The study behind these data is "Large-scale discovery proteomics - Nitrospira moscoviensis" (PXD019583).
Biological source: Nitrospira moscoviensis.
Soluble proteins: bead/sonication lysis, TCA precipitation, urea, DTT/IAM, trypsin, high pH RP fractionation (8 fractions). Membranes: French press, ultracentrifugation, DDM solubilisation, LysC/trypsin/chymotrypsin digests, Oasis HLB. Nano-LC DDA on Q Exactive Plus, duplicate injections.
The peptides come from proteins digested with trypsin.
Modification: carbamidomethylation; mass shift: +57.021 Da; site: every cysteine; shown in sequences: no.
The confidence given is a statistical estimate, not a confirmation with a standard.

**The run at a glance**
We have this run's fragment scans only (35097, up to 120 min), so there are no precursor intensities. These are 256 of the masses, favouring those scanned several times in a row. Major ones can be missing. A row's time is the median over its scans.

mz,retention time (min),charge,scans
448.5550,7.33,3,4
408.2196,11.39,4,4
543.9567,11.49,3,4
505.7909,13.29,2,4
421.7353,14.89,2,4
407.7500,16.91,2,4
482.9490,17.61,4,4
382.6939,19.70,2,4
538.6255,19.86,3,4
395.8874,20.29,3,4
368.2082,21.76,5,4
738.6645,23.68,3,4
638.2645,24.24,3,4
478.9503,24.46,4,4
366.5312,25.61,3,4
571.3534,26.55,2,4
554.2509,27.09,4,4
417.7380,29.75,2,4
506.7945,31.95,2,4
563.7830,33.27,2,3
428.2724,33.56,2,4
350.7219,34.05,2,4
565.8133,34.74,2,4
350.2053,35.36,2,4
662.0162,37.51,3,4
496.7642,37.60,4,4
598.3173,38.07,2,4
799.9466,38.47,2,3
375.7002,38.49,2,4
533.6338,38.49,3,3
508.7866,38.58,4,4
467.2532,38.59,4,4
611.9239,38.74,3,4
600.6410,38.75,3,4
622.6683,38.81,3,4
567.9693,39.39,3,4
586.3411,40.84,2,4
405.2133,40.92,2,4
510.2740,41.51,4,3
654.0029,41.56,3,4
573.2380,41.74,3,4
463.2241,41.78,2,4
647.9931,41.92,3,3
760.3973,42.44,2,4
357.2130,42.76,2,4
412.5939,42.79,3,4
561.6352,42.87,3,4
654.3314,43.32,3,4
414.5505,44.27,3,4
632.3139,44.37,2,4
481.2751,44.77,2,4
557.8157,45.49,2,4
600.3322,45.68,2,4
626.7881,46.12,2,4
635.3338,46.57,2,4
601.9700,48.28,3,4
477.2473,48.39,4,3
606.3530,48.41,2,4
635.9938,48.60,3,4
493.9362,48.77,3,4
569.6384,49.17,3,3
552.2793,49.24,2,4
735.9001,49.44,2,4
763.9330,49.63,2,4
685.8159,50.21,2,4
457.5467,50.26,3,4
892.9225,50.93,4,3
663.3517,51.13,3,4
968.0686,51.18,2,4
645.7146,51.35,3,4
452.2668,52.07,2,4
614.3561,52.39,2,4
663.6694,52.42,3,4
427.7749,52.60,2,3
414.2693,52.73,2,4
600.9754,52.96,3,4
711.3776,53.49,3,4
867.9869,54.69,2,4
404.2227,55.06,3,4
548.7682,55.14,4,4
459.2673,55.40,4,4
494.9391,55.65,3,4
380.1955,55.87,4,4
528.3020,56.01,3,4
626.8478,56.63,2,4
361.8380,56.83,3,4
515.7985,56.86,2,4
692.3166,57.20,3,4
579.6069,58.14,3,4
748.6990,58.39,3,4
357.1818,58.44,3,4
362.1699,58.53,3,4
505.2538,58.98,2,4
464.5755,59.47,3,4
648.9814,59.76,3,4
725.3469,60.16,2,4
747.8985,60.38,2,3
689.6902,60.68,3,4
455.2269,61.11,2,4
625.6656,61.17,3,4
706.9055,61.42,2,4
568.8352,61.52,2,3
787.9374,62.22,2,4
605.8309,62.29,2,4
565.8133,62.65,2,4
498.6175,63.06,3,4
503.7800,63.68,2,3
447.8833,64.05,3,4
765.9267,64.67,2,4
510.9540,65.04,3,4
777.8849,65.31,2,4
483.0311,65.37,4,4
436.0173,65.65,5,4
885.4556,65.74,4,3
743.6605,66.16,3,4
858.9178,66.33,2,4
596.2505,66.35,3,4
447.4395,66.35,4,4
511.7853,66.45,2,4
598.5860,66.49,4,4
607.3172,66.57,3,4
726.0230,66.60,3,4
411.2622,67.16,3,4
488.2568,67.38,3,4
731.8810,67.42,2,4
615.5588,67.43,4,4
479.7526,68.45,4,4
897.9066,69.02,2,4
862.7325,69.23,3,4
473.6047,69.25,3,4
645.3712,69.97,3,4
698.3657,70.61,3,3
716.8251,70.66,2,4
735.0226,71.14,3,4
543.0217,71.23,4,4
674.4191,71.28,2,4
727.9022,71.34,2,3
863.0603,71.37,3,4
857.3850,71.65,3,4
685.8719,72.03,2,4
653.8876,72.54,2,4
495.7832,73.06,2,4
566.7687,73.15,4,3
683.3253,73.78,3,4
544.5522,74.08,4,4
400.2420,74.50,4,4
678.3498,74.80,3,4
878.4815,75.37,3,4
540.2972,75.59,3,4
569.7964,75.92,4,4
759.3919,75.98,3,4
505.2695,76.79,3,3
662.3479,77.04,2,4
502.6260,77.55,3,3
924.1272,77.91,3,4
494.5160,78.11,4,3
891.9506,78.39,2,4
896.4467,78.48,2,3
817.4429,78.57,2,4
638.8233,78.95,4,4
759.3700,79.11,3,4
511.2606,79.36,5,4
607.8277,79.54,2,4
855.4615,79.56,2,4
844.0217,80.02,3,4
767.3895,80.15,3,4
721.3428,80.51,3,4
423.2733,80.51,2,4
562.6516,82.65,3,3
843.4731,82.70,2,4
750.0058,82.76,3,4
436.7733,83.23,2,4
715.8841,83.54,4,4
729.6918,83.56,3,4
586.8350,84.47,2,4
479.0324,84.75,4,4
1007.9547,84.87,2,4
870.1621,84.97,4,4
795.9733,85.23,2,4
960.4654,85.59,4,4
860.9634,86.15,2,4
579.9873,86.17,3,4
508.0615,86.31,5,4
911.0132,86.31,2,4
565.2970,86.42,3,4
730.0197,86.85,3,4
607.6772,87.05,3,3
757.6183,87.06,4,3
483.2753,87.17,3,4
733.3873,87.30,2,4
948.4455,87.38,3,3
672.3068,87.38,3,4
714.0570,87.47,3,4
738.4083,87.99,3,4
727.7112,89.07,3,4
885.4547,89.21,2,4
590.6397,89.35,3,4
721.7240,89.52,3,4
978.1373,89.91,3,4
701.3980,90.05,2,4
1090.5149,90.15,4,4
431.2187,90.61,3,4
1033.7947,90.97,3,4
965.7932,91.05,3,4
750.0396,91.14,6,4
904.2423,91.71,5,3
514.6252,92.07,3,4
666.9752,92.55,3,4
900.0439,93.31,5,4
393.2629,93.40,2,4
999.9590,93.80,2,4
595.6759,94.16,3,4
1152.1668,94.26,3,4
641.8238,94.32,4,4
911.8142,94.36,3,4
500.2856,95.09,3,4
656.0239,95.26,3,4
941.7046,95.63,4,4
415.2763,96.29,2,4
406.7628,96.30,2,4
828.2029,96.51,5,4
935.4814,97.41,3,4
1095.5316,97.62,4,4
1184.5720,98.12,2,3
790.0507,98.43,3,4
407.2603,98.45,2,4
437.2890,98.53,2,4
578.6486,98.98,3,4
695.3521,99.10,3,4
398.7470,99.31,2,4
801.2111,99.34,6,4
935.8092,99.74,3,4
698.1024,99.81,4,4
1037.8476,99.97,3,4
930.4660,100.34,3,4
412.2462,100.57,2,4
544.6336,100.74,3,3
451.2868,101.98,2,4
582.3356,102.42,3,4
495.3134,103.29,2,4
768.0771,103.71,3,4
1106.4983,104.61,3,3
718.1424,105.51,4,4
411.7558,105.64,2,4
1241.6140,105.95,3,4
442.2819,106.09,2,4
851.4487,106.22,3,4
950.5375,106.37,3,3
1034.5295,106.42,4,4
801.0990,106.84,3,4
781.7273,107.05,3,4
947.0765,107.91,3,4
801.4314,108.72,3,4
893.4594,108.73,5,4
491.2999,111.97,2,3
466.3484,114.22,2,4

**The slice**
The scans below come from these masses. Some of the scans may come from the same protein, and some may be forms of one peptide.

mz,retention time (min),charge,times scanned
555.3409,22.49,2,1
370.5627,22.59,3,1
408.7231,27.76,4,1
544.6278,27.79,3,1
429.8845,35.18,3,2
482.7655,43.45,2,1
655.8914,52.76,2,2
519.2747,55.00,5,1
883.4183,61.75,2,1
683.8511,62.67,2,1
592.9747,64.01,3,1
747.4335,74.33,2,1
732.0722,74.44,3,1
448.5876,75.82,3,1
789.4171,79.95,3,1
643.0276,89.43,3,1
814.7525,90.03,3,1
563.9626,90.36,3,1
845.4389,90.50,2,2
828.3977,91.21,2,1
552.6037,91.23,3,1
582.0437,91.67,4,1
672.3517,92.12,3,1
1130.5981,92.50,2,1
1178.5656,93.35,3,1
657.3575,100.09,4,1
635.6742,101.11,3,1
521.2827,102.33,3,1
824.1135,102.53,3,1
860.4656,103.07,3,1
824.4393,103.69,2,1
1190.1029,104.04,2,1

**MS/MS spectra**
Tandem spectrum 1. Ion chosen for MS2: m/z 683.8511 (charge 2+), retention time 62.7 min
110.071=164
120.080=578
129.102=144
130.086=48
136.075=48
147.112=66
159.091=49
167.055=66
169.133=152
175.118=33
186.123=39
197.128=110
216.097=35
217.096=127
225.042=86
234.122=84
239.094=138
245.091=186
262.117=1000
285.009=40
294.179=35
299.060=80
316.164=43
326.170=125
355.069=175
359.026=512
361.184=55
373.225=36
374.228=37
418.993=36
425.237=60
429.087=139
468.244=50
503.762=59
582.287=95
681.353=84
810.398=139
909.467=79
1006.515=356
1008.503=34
Ion assignments:
147.11 → y1 +K
294.18 → y2 +F
468.24 → y4 +SS
582.29 → y5 +N
681.35 → y6 +V
810.40 → y7 +E
909.47 → y8 +V
1006.52 → y9 +P
503.76 → y9²⁺
262.12 → b2 +FN
361.18 → b3 +V
129.10 → y1-H2O
130.09 → y1-NH3
245.09 → b2-NH3
234.12 → a2
169.13 → int VP-CO
197.13 → int VP
326.17 → int PVE
425.24 → int VPVE
120.08 → F immonium
Plausible peptides:
  FNVPVEVNSSFK (confident, 99%)
From: Aspartokinase (lysC, A0A0K2GIY5)

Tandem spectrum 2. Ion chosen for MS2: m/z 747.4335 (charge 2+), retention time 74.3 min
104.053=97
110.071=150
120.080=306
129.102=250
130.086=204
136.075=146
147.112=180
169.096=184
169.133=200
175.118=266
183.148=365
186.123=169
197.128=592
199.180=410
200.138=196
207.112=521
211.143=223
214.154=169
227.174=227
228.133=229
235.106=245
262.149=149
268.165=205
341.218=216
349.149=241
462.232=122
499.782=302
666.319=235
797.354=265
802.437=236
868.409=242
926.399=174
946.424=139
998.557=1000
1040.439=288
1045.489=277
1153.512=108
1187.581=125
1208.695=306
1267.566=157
Ion assignments:
175.12 → y1 +R
262.15 → y2 +S
802.44 → y7
998.56 → y9 +PV
499.78 → y9²⁺
1208.70 → y11 +PL
197.13 → b2-H2O
268.17 → b3-H2O
Plausible peptides:
  ITAPLPVAQLVESR (fairly confident, 90%)
From: Nicotinate phosphoribosyltransferase (pncB, A0A0K2GH92)
Apparently also in the isolation window: LLNLNEMGFTGER (2+, m/z 747.37): b2 227.17, b3 341.22, y6 666.32, y7 797.35, y8 926.40, y9 1040.44, y11 1267.57

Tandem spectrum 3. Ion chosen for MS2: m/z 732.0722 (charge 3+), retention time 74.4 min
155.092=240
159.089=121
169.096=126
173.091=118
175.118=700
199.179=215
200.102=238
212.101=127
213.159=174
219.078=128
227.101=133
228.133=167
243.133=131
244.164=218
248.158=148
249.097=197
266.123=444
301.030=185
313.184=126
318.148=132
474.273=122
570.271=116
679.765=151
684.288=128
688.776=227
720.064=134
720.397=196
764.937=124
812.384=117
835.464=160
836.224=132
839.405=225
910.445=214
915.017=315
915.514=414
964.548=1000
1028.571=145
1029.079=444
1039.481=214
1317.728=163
Ion assignments:
175.12 → y1 +R
835.46 → y7
915.02 → y17²⁺
964.55 → y18²⁺ +V
1028.57 → y19²⁺ +Q
266.12 → b2 +HQ
764.94 → b15²⁺
249.10 → b2-NH3
915.51 → y17²⁺ isotope
1029.08 → y19²⁺ isotope
Plausible peptides:
  HQVGSVLRPAALEGLVLYDR with an M+1 precursor (fairly confident, 90%)
From: DNA polymerase, beta-like region (NITMOv2_1891, A0A0K2GBG3)

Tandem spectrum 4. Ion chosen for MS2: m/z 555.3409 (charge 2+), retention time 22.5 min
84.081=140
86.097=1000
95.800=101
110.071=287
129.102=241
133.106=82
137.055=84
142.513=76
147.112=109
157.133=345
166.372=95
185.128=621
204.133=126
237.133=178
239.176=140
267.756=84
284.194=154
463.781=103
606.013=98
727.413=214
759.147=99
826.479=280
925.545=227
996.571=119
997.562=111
Ion assignments:
147.11 → y1 +K
204.13 → y2 +G
727.41 → y7
826.48 → y8 +V
925.55 → y9 +V
996.57 → y10 +A
185.13 → b2 +IA
284.19 → b3 +V
129.10 → y1-H2O
157.13 → a2
84.08 → K-NH3 immonium
86.10 → L/I immonium
Plausible peptides:
  IAVVGRPNVGK (confident, 99%)
From: GTPase Der (der, A0A0K2GJ36)

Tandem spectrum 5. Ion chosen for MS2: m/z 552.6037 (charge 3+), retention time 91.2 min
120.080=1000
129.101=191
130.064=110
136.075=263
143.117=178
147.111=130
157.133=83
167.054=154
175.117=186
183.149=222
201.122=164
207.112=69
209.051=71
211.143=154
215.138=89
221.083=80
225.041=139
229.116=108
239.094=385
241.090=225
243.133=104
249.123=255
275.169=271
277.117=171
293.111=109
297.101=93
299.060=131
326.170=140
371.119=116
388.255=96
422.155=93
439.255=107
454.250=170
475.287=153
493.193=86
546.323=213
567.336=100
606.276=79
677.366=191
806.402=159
Ion assignments:
147.11 → y1 +K
275.17 → y3 +GA
388.26 → y4 +L
475.29 → y5 +S
546.32 → y6 +A
677.37 → y7 +M
806.40 → y8 +E
606.28 → b5
129.10 → y1-H2O
201.12 → y2-NH3
157.13 → a2
422.16 → int YEE
493.19 → int AYEE
136.08 → Y immonium
Plausible peptides:
  IAYEEMLEMASLGAK (confident, 99%)
From: Aspartokinase (lysC, A0A0K2GIY5)

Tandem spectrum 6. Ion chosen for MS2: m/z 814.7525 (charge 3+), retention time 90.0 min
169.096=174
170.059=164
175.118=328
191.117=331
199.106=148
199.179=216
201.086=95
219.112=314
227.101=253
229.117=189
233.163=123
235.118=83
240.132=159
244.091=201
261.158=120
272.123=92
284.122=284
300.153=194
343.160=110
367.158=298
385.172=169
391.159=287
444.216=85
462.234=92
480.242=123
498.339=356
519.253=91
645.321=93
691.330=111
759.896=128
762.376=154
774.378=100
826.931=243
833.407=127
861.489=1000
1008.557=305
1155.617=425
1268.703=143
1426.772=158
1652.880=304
Ion assignments:
175.12 → y1 +R
498.34 → y4 +PIL
861.49 → y7 +PHE
1008.56 → y8 +F
1155.62 → y9 +F
1268.70 → y10 +I
1426.77 → y12 +GT
1652.88 → y14 +PE
826.93 → y14²⁺
219.11 → b2 +FA
391.16 → b4 +GD
191.12 → a2
199.11 → int PE-CO
201.09 → int EA
227.10 → int PE
229.12 → int VE
233.16 → int IF-CO
235.12 → int PH
244.09 → int AGD
261.16 → int IF
272.12 → int GDV
284.12 → int PEG
300.15 → int VEA
343.16 → int AGDV
385.17 → int PEGT
645.32 → int PEGTIF
Plausible peptides:
  FAGDVEAVPEGTIFFPHEPILR with an M+1 precursor (fairly confident, 90%)
From: Nicotinate phosphoribosyltransferase (pncB, A0A0K2GH92)

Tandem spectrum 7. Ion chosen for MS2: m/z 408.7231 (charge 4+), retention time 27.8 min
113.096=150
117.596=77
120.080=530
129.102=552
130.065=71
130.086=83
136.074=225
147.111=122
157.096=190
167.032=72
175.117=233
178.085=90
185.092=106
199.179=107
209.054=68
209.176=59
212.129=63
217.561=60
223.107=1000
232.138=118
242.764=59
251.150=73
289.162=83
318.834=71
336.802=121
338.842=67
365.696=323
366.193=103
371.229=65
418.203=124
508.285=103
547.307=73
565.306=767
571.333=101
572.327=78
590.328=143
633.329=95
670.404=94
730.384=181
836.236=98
Ion assignments:
175.12 → y1 +R
232.14 → y2 +G
418.20 → y4 +GE
633.33 → y6 +SK
730.38 → y7 +P
365.70 → y7²⁺
371.23 → b3 +LKE
120.08 → F immonium
Plausible peptides:
  LKELFSPSPSKGEGR (fairly confident, 90%)
From: site-specific DNA-methyltransferase (adenine-specific) (NITMOv2_1459, A0A0K2GA90)

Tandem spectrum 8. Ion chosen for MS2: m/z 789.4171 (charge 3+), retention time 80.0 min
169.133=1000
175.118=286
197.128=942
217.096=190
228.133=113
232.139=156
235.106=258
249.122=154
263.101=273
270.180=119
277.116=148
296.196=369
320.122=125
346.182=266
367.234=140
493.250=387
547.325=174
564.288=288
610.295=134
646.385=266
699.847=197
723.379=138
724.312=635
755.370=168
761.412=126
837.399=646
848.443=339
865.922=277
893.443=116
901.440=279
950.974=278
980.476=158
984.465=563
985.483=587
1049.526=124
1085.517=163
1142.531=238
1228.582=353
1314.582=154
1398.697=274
Ion assignments:
175.12 → y1 +R
232.14 → y2 +G
646.39 → y6
761.41 → y7 +D
848.44 → y8 +S
493.25 → y9²⁺ +H
1228.58 → y11 +NE
1398.70 → y13 +GI
699.85 → y13²⁺
865.92 → y16²⁺ +GFQ
901.44 → y17²⁺ +A
950.97 → y18²⁺ +V
270.18 → b3 +GVI
367.23 → b4 +P
755.37 → y14-NH3²⁺
228.13 → int VAG
296.20 → int PVV
Plausible peptides:
  GVIPVVAGFQGINEHSDVTTLGR (confident, 99%)
From: Aspartokinase (lysC, A0A0K2GIY5)

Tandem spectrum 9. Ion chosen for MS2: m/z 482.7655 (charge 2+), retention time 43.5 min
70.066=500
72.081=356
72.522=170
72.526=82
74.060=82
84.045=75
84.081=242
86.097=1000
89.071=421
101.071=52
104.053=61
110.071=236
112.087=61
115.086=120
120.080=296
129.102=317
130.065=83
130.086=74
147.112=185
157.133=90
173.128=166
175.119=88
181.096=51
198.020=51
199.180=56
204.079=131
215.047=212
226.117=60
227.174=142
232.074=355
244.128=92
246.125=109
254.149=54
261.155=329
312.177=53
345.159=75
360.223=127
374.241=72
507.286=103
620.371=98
Ion assignments:
147.11 → y1 +K
261.16 → y2 +N
360.22 → y3 +V
507.29 → y4 +F
254.15 → y4²⁺
620.37 → y5 +L
232.07 → b2 +AC
345.16 → b3 +I
129.10 → y1-H2O
130.09 → y1-NH3
244.13 → y2-NH3
204.08 → a2
199.18 → int IL-CO
227.17 → int IL
374.24 → int ILF
72.08 → V immonium
84.08 → K-NH3 immonium
86.10 → L/I immonium
120.08 → F immonium
Plausible peptides:
  ACILFVNK (confident, 99%)
From: GTPase Der (der, A0A0K2GJ36)

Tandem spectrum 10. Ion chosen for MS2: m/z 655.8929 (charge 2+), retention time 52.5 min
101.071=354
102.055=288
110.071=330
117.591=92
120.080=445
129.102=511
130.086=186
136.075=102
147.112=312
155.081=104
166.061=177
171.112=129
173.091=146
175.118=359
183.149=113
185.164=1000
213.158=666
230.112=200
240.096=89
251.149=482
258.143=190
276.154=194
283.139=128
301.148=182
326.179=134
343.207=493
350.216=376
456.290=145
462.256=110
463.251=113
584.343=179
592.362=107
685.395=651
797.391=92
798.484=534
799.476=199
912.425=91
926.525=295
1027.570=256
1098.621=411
Ion assignments:
175.12 → y1 +R
343.21 → y3 +PA
456.29 → y4 +L
584.34 → y5 +Q
685.40 → y6 +T
798.48 → y7 +L
1098.62 → y10 +ATQ
213.16 → b2 +LV
326.18 → y3-NH3
185.16 → a2
155.08 → int AT-H2O
171.11 → int VA
173.09 → int AT
230.11 → int TQ
283.14 → int ATQ-H2O
301.15 → int ATQ
101.07 → Q immonium
Plausible peptides:
  LVATQLTQLPAR (confident, 99%)
From: Nicotinate phosphoribosyltransferase (pncB, A0A0K2GH92)

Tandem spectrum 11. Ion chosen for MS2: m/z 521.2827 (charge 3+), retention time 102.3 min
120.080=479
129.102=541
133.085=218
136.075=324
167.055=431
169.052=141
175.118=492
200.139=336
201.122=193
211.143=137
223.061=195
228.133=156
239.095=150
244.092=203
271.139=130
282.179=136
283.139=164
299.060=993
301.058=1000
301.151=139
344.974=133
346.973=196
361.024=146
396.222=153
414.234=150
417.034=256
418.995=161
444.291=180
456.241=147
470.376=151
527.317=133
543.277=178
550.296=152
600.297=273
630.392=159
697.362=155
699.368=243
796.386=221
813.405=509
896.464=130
Ion assignments:
175.12 → y1 +R
550.30 → y4 +FLD
697.36 → y5 +F
896.46 → y7 +AQ
244.09 → b3 +AGD
456.24 → b5 +IV
120.08 → F immonium
Plausible peptides:
  AGDIVPLAQFFLDR (fairly confident, 90%)
From: Transcriptional regulatory protein ZraR (zraR, A0A0K2GGP2)

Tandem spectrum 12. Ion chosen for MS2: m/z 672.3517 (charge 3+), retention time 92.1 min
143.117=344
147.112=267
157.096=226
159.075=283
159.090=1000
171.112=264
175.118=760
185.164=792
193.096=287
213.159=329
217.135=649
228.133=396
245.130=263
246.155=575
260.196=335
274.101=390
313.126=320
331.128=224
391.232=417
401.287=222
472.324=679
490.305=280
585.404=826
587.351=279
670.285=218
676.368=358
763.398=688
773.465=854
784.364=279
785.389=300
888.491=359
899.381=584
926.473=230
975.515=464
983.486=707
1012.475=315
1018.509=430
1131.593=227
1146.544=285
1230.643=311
Ion assignments:
175.12 → y1 +R
401.29 → y3 +LI
472.32 → y4 +A
585.40 → y5 +L
773.47 → y7 +GM
888.49 → y8 +D
975.52 → y9 +S
1230.64 → y12 +PSA
213.16 → b2 +LV
185.16 → a2
228.13 → int GGL
274.10 → int DTG
Plausible peptides:
  LVDTGGLEPSASDGMLALIR (fairly confident, 90%)
From: GTPase Der (der, A0A0K2GJ36)

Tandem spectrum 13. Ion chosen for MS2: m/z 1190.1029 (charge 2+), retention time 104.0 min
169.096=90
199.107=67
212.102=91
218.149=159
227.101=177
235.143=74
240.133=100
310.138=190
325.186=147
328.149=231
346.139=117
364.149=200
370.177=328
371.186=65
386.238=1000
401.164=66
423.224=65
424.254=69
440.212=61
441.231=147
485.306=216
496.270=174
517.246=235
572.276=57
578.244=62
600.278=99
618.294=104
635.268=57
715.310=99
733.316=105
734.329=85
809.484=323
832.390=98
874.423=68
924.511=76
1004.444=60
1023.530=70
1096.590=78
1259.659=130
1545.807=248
Ion assignments:
218.15 → y2 +AK
386.24 → y4 +PA
485.31 → y5 +V
809.48 → y8 +PNI
924.51 → y9 +D
1096.59 → y11 +TA
1259.66 → y12 +Y
240.13 → int PAA
325.19 → int PNI
346.14 → int FTD-H2O
364.15 → int FTD
424.25 → int PNIV
440.21 → int DPNI
Plausible peptides:
  CIIFTDVDGVYTADPNIVPAAK (fairly confident, 90%)
From: Aspartokinase (lysC, A0A0K2GIY5)

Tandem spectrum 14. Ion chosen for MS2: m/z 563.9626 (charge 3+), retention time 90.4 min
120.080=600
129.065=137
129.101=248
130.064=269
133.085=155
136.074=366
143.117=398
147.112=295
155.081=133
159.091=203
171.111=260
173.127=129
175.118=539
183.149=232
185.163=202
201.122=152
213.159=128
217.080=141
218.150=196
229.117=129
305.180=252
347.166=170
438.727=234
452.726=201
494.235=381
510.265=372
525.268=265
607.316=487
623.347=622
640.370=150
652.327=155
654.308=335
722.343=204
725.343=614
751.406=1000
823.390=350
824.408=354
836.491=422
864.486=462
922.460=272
Ion assignments:
175.12 → y1 +R
347.17 → y3 +GD
494.24 → y4 +F
607.32 → y5 +L
722.34 → y6 +D
823.39 → y7 +T
922.46 → y8 +V
654.31 → y12²⁺
171.11 → b2 +VA
452.73 → y8-H2O²⁺
652.33 → b7-NH3
143.12 → a2
173.13 → int VT-CO
185.16 → int VL-CO
201.12 → int VT
213.16 → int VL
217.08 → int TD
229.12 → int LD
120.08 → F immonium
Plausible peptides:
  VAVLDNGVVTDLFGDR (confident, 99%)
From: Ribonuclease G (rng, A0A0K2G8M1)

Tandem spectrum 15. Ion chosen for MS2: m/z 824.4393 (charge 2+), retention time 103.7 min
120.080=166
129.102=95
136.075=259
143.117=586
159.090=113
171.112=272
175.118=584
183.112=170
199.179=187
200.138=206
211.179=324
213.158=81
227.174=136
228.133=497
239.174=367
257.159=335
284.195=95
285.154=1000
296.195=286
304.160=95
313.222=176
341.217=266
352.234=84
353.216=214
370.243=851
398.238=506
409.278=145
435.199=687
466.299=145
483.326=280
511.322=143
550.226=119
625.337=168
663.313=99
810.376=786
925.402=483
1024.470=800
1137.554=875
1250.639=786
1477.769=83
Ion assignments:
175.12 → y1 +R
304.16 → y2 +E
435.20 → y3 +M
550.23 → y4 +D
663.31 → y5 +I
810.38 → y6 +F
925.40 → y7 +D
1024.47 → y8 +V
1137.55 → y9 +I
1250.64 → y10 +I
1477.77 → y13 +GGI
171.11 → b2 +GI
228.13 → b3 +G
285.15 → b4 +G
398.24 → b5 +I
511.32 → b6 +I
143.12 → a2
200.14 → a3
257.16 → a4
370.24 → a5
483.33 → a6
199.18 → int II-CO
213.16 → int IV
227.17 → int II
284.20 → int GII
341.22 → int IGGI
120.08 → F immonium
Plausible peptides:
  GIGGIIIVDFIDMER (confident, 99%)
From: Ribonuclease G (rng, A0A0K2G8M1)

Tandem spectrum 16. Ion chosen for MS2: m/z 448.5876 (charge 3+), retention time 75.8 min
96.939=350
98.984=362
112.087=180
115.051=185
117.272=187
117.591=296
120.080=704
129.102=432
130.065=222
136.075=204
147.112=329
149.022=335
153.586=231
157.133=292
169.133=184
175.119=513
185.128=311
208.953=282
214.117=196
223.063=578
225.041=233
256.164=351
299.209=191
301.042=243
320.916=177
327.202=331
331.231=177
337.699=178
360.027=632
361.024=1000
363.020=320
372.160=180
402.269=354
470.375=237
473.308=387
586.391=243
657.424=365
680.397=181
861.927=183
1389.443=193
Ion assignments:
147.11 → y1 +K
331.23 → y3 +AL
402.27 → y4 +A
473.31 → y5 +A
586.39 → y6 +L
657.42 → y7 +A
115.05 → b2 +GG
129.10 → y1-H2O
Plausible peptides:
  GGSDLSAVALAAALK (confident, 99%)
From: Aspartokinase (lysC, A0A0K2GIY5)

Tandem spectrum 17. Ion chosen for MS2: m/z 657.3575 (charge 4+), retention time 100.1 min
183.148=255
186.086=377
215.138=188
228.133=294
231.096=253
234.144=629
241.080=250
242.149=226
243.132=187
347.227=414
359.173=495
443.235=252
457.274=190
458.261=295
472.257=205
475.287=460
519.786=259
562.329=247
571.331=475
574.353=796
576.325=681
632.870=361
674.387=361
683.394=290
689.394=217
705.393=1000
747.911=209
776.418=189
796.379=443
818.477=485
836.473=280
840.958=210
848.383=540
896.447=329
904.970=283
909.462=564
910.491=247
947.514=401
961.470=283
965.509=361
Ion assignments:
234.14 → y2 +SK
347.23 → y3 +I
475.29 → y4 +Q
574.35 → y5 +V
705.39 → y6 +M
818.48 → y7 +L
947.51 → y8 +E
443.24 → b4
571.33 → b5 +K
519.79 → b9²⁺
576.33 → b10²⁺ +L
632.87 → b11²⁺ +L
683.39 → b12²⁺ +T
747.91 → b13²⁺ +E
776.42 → b14²⁺ +G
904.97 → b16²⁺ +QE
457.27 → y4-H2O
458.26 → y4-NH3
674.39 → b12-H2O²⁺
186.09 → int GQ
215.14 → int LT
228.13 → int VQ
231.10 → int TE
242.15 → int QL
243.13 → int IE
359.17 → int MVQ
472.26 → int LMVQ
Plausible peptides:
  RQSAKPIEQLLTEGQELMVQISK (confident, 99%)
From: Ribonuclease G (rng, A0A0K2G8M1)

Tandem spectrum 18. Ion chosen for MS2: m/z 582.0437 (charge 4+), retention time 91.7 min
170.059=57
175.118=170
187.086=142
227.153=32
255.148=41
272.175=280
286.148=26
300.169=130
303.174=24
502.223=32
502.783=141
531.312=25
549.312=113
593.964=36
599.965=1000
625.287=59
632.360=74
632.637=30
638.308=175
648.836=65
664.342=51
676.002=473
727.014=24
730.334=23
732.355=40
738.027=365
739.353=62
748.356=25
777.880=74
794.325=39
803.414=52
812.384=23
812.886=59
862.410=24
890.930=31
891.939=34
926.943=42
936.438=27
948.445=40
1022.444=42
Ion assignments:
175.12 → y1 +R
303.17 → y2 +Q
549.31 → y4 +FV
664.34 → y5 +D
502.78 → y8²⁺ +AIR
648.84 → y10²⁺ +YE
777.88 → y12²⁺ +EE
599.97 → y14³⁺ +SR
638.31 → y15³⁺ +D
676.00 → y16³⁺ +I
738.03 → y17³⁺ +W
300.17 → b2 +LW
286.15 → y2-NH3
803.41 → y6-NH3
890.93 → y14-NH3²⁺
948.45 → y15-NH3²⁺
272.18 → a2
502.22 → int SREE
Plausible peptides:
  LWIDSREEYEAIRDFVQR (confident, 99%)
From: Ribonuclease G (rng, A0A0K2G8M1)

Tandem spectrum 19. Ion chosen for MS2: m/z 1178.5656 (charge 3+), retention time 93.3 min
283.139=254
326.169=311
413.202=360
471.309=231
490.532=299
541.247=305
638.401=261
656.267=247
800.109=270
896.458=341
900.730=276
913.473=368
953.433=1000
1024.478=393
Ion assignments:
541.25 → y4
656.27 → y5 +D
953.43 → y8 +PSL
1024.48 → y9 +A
896.46 → b9-NH3
326.17 → int PID
413.20 → int PIDS
Plausible peptides:
  LKELVDSGAPIDSFAIGTAMTTSSDAPSLDCAYK with an M+2 precursor (tentative, 60%)
From: Nicotinate phosphoribosyltransferase (pncB, A0A0K2GH92), if the peptide is right

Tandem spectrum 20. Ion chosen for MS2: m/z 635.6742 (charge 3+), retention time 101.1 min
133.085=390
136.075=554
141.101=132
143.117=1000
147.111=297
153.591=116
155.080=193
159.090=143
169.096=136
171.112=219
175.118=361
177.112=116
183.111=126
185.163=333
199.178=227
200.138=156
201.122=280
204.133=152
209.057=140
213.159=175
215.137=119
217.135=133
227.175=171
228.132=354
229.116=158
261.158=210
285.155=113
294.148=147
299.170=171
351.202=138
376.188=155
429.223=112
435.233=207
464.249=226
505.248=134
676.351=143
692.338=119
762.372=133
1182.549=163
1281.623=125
Compared with scan 15, the neutral mass is about 257.14 Da heavier. Recurring here: that scan's b2, b3 and b4. Moved by the same mass: scan 15's y3 to 692.34 (y5 here), y7 to 1182.55 (y9 here), y8 to 1281.62 (y10 here).
Ion assignments:
147.11 → y1 +K
692.34 → y5
1182.55 → y9
1281.62 → y10 +V
171.11 → b2 +GI
228.13 → b3 +G
285.16 → b4 +G
143.12 → a2
200.14 → a3
376.19 → int DFI
Plausible peptides:
  GIGGIIIVDFIDMEREK (fairly confident, 90%)
From: Ribonuclease G (rng, A0A0K2G8M1)

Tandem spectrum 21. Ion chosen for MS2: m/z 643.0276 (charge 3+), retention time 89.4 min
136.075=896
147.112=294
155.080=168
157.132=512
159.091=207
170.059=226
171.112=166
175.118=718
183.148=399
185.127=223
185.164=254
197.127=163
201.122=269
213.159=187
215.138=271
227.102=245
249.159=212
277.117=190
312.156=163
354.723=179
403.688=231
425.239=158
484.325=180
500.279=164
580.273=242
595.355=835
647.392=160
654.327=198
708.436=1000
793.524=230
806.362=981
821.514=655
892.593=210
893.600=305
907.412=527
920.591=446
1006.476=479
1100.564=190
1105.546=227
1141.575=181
Ion assignments:
175.12 → y1 +R
580.27 → y4 +EFE
806.36 → y6 +PE
403.69 → y6²⁺
907.41 → y7 +T
1006.48 → y8 +V
1105.55 → y9 +V
595.36 → b5
708.44 → b6 +L
354.72 → b6²⁺
821.51 → b7 +I
920.59 → b8 +V
793.52 → a7
892.59 → a8
185.16 → int IV-CO
201.12 → int VT
213.16 → int IV
227.10 → int PE
277.12 → int EF
893.60 → a8 isotope
Plausible peptides:
  RIPLDLIVVTPEEFER with an M+1 precursor (confident, 99%)
From: DNA polymerase, beta-like region (NITMOv2_1891, A0A0K2GBG3)

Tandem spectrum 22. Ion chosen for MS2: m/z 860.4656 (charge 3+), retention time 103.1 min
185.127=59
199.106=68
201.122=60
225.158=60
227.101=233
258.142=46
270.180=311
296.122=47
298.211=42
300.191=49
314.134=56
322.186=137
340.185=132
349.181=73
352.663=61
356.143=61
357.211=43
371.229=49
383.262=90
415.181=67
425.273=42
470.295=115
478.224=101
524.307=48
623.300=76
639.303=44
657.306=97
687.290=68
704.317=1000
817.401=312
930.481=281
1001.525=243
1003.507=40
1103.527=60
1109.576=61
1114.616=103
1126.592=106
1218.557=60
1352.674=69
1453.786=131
Ion assignments:
349.18 → y3 +SSR
478.22 → y4 +E
704.32 → y6 +PE
352.66 → y6²⁺
817.40 → y7 +L
930.48 → y8 +L
1001.53 → y9 +A
1114.62 → y10 +L
1453.79 → y13 +PEL
270.18 → b3 +AVV
383.26 → b4 +L
470.30 → b5 +S
1126.59 → b11
1352.67 → b13 +PE
687.29 → y6-NH3
185.13 → int LA
199.11 → int EP-CO
201.12 → int LS
227.10 → int EP
296.12 → int PSE-H2O
298.21 → int LLA
300.19 → int VLS
314.13 → int PSE
340.19 → int IEP
356.14 → int EPE
415.18 → int PSET
524.31 → int PELLA
657.31 → int PSETIE
Plausible peptides:
  AVVLSPSETIEPELLALLPEESSR (confident, 99%)
From: Transcriptional regulatory protein ZraR (zraR, A0A0K2GGP2)

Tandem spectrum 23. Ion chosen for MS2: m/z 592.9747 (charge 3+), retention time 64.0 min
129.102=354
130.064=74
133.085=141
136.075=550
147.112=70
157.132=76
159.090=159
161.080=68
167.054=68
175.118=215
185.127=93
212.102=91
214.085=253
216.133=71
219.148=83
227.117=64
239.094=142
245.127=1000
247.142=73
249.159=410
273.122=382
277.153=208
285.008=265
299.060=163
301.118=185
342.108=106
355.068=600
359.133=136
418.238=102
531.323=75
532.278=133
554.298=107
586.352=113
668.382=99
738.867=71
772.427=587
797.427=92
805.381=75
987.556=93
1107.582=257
Ion assignments:
175.12 → y1 +R
418.24 → y4 +GVS
531.32 → y5 +I
668.38 → y6 +H
797.43 → y7 +E
1107.58 → y10 +PNV
554.30 → y10²⁺
277.15 → b2 +YL
245.13 → y2-NH3
249.16 → a2
136.08 → Y immonium
Plausible peptides:
  YLVFM(+15.99)PNVEHIGVSR (confident, 99%)
From: Ribonuclease G (rng, A0A0K2G8M1)

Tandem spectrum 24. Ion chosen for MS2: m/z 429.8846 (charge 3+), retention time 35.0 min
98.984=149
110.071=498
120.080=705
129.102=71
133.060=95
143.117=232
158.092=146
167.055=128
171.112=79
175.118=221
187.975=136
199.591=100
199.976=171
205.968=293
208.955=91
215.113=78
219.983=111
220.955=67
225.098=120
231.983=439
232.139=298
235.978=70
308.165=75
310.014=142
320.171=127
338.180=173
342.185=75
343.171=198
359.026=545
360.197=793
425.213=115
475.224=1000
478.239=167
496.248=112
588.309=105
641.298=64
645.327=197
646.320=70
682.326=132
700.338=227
Ion assignments:
175.12 → y1 +R
232.14 → y2 +G
360.20 → y3 +Q
475.22 → y4 +D
588.31 → y5 +L
645.33 → y6 +G
338.18 → b3 +SLH
425.21 → b4 +S
496.25 → b5 +A
700.34 → b7 +FG
158.09 → y1-NH3
215.11 → y2-NH3
342.19 → y3-H2O
343.17 → y3-NH3
320.17 → b3-H2O
478.24 → b5-H2O
682.33 → b7-H2O
143.12 → int GL-CO
171.11 → int GL
225.10 → int HS
110.07 → H immonium
120.08 → F immonium
Plausible peptides:
  SLHSAFGLDQGR (confident, 99%)
From: Aspartokinase (lysC, A0A0K2GIY5)

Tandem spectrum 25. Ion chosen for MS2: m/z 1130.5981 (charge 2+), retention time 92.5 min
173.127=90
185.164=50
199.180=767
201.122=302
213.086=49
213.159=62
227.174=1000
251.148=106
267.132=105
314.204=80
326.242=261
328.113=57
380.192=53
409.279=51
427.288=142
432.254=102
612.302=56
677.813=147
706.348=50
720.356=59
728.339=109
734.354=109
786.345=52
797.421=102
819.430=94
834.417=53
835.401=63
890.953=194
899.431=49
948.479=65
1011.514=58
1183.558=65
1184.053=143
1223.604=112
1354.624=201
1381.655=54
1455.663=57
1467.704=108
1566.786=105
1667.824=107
Ion assignments:
267.13 → y2 +TF
227.17 → b2 +II
326.24 → b3 +V
427.29 → b4 +T
890.95 → b15²⁺
409.28 → b4-H2O
199.18 → a2
173.13 → int VT-CO
185.16 → int IV-CO
201.12 → int VT
213.09 → int PD
213.16 → int IV
251.15 → int LH
314.20 → int IVT
328.11 → int PDD
380.19 → int HLE
706.35 → int PDDKLH
Plausible peptides:
  IIVTPDDKLHLEQYDLVTF with an M+1 precursor (leaning, 80%)
From: Ribonuclease G (rng, A0A0K2G8M1), if the peptide is right

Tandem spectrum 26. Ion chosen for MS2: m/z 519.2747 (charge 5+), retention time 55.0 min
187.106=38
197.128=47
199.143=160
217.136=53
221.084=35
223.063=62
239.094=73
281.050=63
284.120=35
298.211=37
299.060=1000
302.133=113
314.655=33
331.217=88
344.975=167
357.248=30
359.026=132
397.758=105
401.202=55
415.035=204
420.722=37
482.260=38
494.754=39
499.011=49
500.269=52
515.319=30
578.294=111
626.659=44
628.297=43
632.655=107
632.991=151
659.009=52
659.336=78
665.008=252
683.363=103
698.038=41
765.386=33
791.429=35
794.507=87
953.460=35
Ion assignments:
331.22 → y2 +RR
420.72 → y7²⁺
578.29 → y10²⁺ +DSL
683.36 → y12²⁺ +PI
632.66 → y17³⁺
665.01 → y18³⁺ +P
698.04 → y19³⁺ +V
765.39 → y21³⁺ +SD
199.14 → b2 +VV
298.21 → b3 +V
500.27 → b5 +SD
482.26 → b5-H2O
302.13 → int VSD
401.20 → int VVSD
628.30 → int PGTTRD
632.99 → y17³⁺ isotope
Plausible peptides:
  VVVSDVPGTTRDPIDSLVTHGDRR with an M+1 precursor (fairly confident, 90%)
From: GTPase Der (der, A0A0K2GJ36)

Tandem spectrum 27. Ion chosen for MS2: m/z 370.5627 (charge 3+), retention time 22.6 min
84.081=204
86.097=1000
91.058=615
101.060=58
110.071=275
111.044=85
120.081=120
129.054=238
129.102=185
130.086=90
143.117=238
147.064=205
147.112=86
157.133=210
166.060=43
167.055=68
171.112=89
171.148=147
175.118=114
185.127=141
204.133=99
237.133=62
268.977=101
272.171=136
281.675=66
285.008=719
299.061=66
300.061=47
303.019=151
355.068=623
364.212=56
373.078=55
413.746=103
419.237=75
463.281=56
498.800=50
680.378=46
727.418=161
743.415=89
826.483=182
Same neutral mass as scan 4, in a different charge state and at about the same time. The peaks in common include scan 4's b2, y1, y2, y7 and y8.
Ion assignments:
147.11 → y1 +K
204.13 → y2 +G
727.42 → y7
364.21 → y7²⁺
826.48 → y8 +V
413.75 → y8²⁺
463.28 → y9²⁺ +V
498.80 → y10²⁺ +A
185.13 → b2 +IA
129.10 → y1-H2O
130.09 → y1-NH3
157.13 → a2
84.08 → K-NH3 immonium
86.10 → L/I immonium
Plausible peptides:
  IAVVGRPNVGK (confident, 99%)
From: GTPase Der (der, A0A0K2GJ36)

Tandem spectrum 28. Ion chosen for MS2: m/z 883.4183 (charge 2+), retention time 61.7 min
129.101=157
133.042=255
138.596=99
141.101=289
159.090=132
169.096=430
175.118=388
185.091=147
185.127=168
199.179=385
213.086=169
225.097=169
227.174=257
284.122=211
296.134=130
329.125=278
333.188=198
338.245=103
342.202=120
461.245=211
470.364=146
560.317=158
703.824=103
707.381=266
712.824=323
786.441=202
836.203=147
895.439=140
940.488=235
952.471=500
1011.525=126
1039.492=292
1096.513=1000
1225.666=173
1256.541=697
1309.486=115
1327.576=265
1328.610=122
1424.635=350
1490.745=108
Ion assignments:
175.12 → y1 +R
333.19 → y3 +SA
461.25 → y4 +Q
560.32 → y5 +V
707.38 → y6 +F
895.44 → y8 +GM
952.47 → y9 +G
1039.49 → y10 +S
1096.51 → y11 +G
1256.54 → y12 +C
1327.58 → y13 +A
1424.64 → y14 +P
712.82 → y14²⁺
227.17 → b2 +IL
342.20 → b3 +D
703.82 → y14-H2O²⁺
199.18 → a2
141.10 → int PA-CO
169.10 → int PA
185.09 → int DP-CO
213.09 → int DP
284.12 → int DPA
329.13 → int PAC
133.04 → C(cam) immonium
Plausible peptides:
  ILDPACGSGGMFVQSAR (confident, 99%)
From: site-specific DNA-methyltransferase (adenine-specific) (NITMOv2_1459, A0A0K2GA90)

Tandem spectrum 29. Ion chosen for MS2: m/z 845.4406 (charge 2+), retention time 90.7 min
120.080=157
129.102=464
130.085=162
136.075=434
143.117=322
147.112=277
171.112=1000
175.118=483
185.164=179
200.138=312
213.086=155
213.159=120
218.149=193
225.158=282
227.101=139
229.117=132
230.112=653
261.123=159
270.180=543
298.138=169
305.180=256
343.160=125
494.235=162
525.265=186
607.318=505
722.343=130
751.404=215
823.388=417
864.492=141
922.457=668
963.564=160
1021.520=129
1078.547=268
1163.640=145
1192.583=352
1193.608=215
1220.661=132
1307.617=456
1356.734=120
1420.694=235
Same neutral mass as scan 14, in a different charge state and at about the same time. Shared peaks include scan 14's b2, y1, y4, y5, y6, y7 and y8.
Ion assignments:
175.12 → y1 +R
494.24 → y4 +FGD
607.32 → y5 +L
722.34 → y6 +D
823.39 → y7 +T
922.46 → y8 +V
1021.52 → y9 +V
1078.55 → y10 +G
1192.58 → y11 +N
1307.62 → y12 +D
1420.69 → y13 +L
171.11 → b2 +VA
270.18 → b3 +V
143.12 → a2
185.16 → int VL-CO
213.16 → int VL
229.12 → int LD
343.16 → int LDN
120.08 → F immonium
Plausible peptides:
  VAVLDNGVVTDLFGDR (confident, 99%)
From: Ribonuclease G (rng, A0A0K2G8M1)

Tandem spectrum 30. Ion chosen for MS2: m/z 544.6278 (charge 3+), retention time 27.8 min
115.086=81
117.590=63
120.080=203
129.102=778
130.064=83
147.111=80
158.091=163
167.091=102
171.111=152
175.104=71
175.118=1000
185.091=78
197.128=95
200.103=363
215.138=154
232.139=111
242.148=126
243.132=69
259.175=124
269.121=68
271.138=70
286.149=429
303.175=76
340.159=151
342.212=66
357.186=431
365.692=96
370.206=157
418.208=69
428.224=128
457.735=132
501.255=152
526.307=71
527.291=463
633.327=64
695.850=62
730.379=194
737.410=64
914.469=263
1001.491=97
The same neutral mass as scan 7, in a different charge state and at about the same time. Recurring here: scan 7's y1, y2, y4, y6, y7 and y7²⁺.
Ion assignments:
175.12 → y1 +R
232.14 → y2 +G
418.21 → y4 +GE
633.33 → y6 +SK
730.38 → y7 +P
365.69 → y7²⁺
914.47 → y9 +PS
457.74 → y9²⁺
1001.49 → y10 +S
501.26 → y10²⁺
695.85 → y13²⁺ +ELF
158.09 → y1-NH3
357.19 → y7-NH3²⁺
185.09 → int SP
215.14 → int EL-CO
243.13 → int EL
370.21 → int PSKG
120.08 → F immonium
Plausible peptides:
  LKELFSPSPSKGEGR (confident, 98%)
From: site-specific DNA-methyltransferase (adenine-specific) (NITMOv2_1459, A0A0K2GA90)

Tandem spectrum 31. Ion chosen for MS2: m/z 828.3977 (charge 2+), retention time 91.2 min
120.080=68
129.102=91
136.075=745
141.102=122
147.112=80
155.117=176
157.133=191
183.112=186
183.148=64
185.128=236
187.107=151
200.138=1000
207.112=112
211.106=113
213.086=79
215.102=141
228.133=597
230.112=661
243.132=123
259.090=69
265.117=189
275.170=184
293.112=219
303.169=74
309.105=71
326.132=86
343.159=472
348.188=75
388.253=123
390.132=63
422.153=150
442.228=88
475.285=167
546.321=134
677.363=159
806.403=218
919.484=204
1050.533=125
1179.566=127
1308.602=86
The same neutral mass as scan 5, at another charge and at about the same time. Recurring here: scan 5's y1, y3, y4, y5, y6, y7 and y8.
Ion assignments:
147.11 → y1 +K
275.17 → y3 +GA
388.25 → y4 +L
475.29 → y5 +S
546.32 → y6 +A
677.36 → y7 +M
806.40 → y8 +E
919.48 → y9 +L
1050.53 → y10 +M
1179.57 → y11 +E
1308.60 → y12 +E
185.13 → b2 +IA
348.19 → b3 +Y
129.10 → y1-H2O
200.14 → y2-H2O
157.13 → a2
390.13 → int EEM
422.15 → int YEE
136.08 → Y immonium
Plausible peptides:
  IAYEEMLEMASLGAK (confident, 99%)
From: Aspartokinase (lysC, A0A0K2GIY5)

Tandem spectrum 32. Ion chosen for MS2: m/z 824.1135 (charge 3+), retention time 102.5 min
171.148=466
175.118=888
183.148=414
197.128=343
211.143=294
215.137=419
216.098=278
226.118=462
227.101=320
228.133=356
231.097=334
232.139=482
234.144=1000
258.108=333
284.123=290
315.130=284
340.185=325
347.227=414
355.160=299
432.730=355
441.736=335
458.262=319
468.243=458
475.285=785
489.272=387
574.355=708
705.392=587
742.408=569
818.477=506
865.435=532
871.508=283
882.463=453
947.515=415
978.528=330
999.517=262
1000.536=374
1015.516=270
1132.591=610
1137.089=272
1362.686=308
Compared with scan 17, the neutral mass is about 156.08 Da lighter. Recurring here: scan 17's y2, y3, y4, y5, y6, y7 and y8. Shifted by that mass, divided by the ion's charge: that scan's b9²⁺ to 441.74 (b8²⁺ here).
Ion assignments:
234.14 → y2 +SK
347.23 → y3 +I
475.29 → y4 +Q
574.36 → y5 +V
705.39 → y6 +M
818.48 → y7 +L
947.52 → y8 +E
1132.59 → y10 +GQ
1362.69 → y12 +TE
216.10 → b2 +QS
882.46 → b8
441.74 → b8²⁺
458.26 → y4-NH3
865.44 → b8-NH3
432.73 → b8-H2O²⁺
978.53 → b9-NH3
489.27 → b9-H2O²⁺
183.15 → int PI-CO
197.13 → int LT-H2O
211.14 → int PI
215.14 → int LT
228.13 → int VQ
231.10 → int TE
258.11 → int EQ
315.13 → int EGQ
340.19 → int PIE
468.24 → int PIEQ
Plausible peptides:
  QSAKPIEQLLTEGQELMVQISK (fairly confident, 90%)
From: Ribonuclease G (rng, A0A0K2G8M1)

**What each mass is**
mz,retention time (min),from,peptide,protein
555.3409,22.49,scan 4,IAVVGRPNVGK,der
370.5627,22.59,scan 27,IAVVGRPNVGK,der
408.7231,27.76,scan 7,LKELFSPSPSKGEGR,site-specific DNA-methyltransferase (adenine-specific) (A0A0K2GA90)
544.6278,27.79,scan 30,LKELFSPSPSKGEGR,site-specific DNA-methyltransferase (adenine-specific) (A0A0K2GA90)
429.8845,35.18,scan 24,SLHSAFGLDQGR,lysC
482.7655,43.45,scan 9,ACILFVNK,der
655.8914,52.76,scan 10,LVATQLTQLPAR,pncB
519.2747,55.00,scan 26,VVVSDVPGTTRDPIDSLVTHGDRR with an M+1 precursor,der
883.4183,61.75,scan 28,ILDPACGSGGMFVQSAR,site-specific DNA-methyltransferase (adenine-specific) (A0A0K2GA90)
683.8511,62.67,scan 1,FNVPVEVNSSFK,lysC
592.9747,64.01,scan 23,YLVFM(+15.99)PNVEHIGVSR,rng
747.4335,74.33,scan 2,ITAPLPVAQLVESR,pncB
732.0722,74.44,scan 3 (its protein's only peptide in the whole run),HQVGSVLRPAALEGLVLYDR with an M+1 precursor,"DNA polymerase, beta-like region (A0A0K2GBG3) (rests on one peptide)"
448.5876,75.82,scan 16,GGSDLSAVALAAALK,lysC
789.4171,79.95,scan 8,GVIPVVAGFQGINEHSDVTTLGR,lysC
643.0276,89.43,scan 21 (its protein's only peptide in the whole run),RIPLDLIVVTPEEFER with an M+1 precursor,"DNA polymerase, beta-like region (A0A0K2GBG3) (rests on one peptide)"
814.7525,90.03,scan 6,FAGDVEAVPEGTIFFPHEPILR with an M+1 precursor,pncB
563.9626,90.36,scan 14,VAVLDNGVVTDLFGDR,rng
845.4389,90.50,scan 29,VAVLDNGVVTDLFGDR,rng
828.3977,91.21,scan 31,IAYEEMLEMASLGAK,lysC
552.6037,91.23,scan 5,IAYEEMLEMASLGAK,lysC
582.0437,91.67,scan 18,LWIDSREEYEAIRDFVQR,rng
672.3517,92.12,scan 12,LVDTGGLEPSASDGMLALIR,der
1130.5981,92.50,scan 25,IIVTPDDKLHLEQYDLVTF with an M+1 precursor (uncertain),"rng, if the peptide is right"
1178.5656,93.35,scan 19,LKELVDSGAPIDSFAIGTAMTTSSDAPSLDCAYK with an M+2 precursor (uncertain),"pncB, if the peptide is right"
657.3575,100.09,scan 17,RQSAKPIEQLLTEGQELMVQISK,rng
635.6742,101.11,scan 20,GIGGIIIVDFIDMEREK,rng
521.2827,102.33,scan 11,AGDIVPLAQFFLDR,zraR
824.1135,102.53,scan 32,QSAKPIEQLLTEGQELMVQISK,rng
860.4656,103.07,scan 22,AVVLSPSETIEPELLALLPEESSR,zraR
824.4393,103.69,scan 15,GIGGIIIVDFIDMER,rng
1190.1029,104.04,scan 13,CIIFTDVDGVYTADPNIVPAAK,lysC

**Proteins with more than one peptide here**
- Scans 1, 5, 8, 13, 16, 24 and 31: 6 peptides of Aspartokinase (lysC, A0A0K2GIY5). These scans cover residues 128-165, 169-190, 195-209, 222-233 and 395-406 of its 406 residues.
- Scans 2, 6 and 10: 3 peptides of Nicotinate phosphoribosyltransferase (pncB, A0A0K2GH92). These scans cover residues 90-125 and 404-415 of its 457 residues. Scan 19 may belong here too.
- Scans 3 and 21: 2 peptides of DNA polymerase, beta-like region (NITMOv2_1891, A0A0K2GBG3). These scans cover residues 75-90 and 93-112 of its 114 residues.
- Scans 4, 9, 12, 26 and 27: 4 peptides of GTPase Der (der, A0A0K2GJ36). These scans cover residues 66-85, 190-200, 213-236 and 300-307 of its 450 residues.
- Scans 7, 28 and 30: 2 peptides of site-specific DNA-methyltransferase (adenine-specific) (NITMOv2_1459, A0A0K2GA90). These scans cover residues 203-219 and 450-464 of its 548 residues.
- Scans 11 and 22: 2 peptides of Transcriptional regulatory protein ZraR (zraR, A0A0K2GGP2). These scans cover residues 318-331 and 370-393 of its 461 residues.
- Scans 14, 15, 17, 18, 20, 23, 29 and 32: 7 peptides of Ribonuclease G (rng, A0A0K2G8M1). These scans cover residues 16-31, 100-122, 142-156, 244-261 and 352-368 of its 502 residues. Scan 25 may belong here too.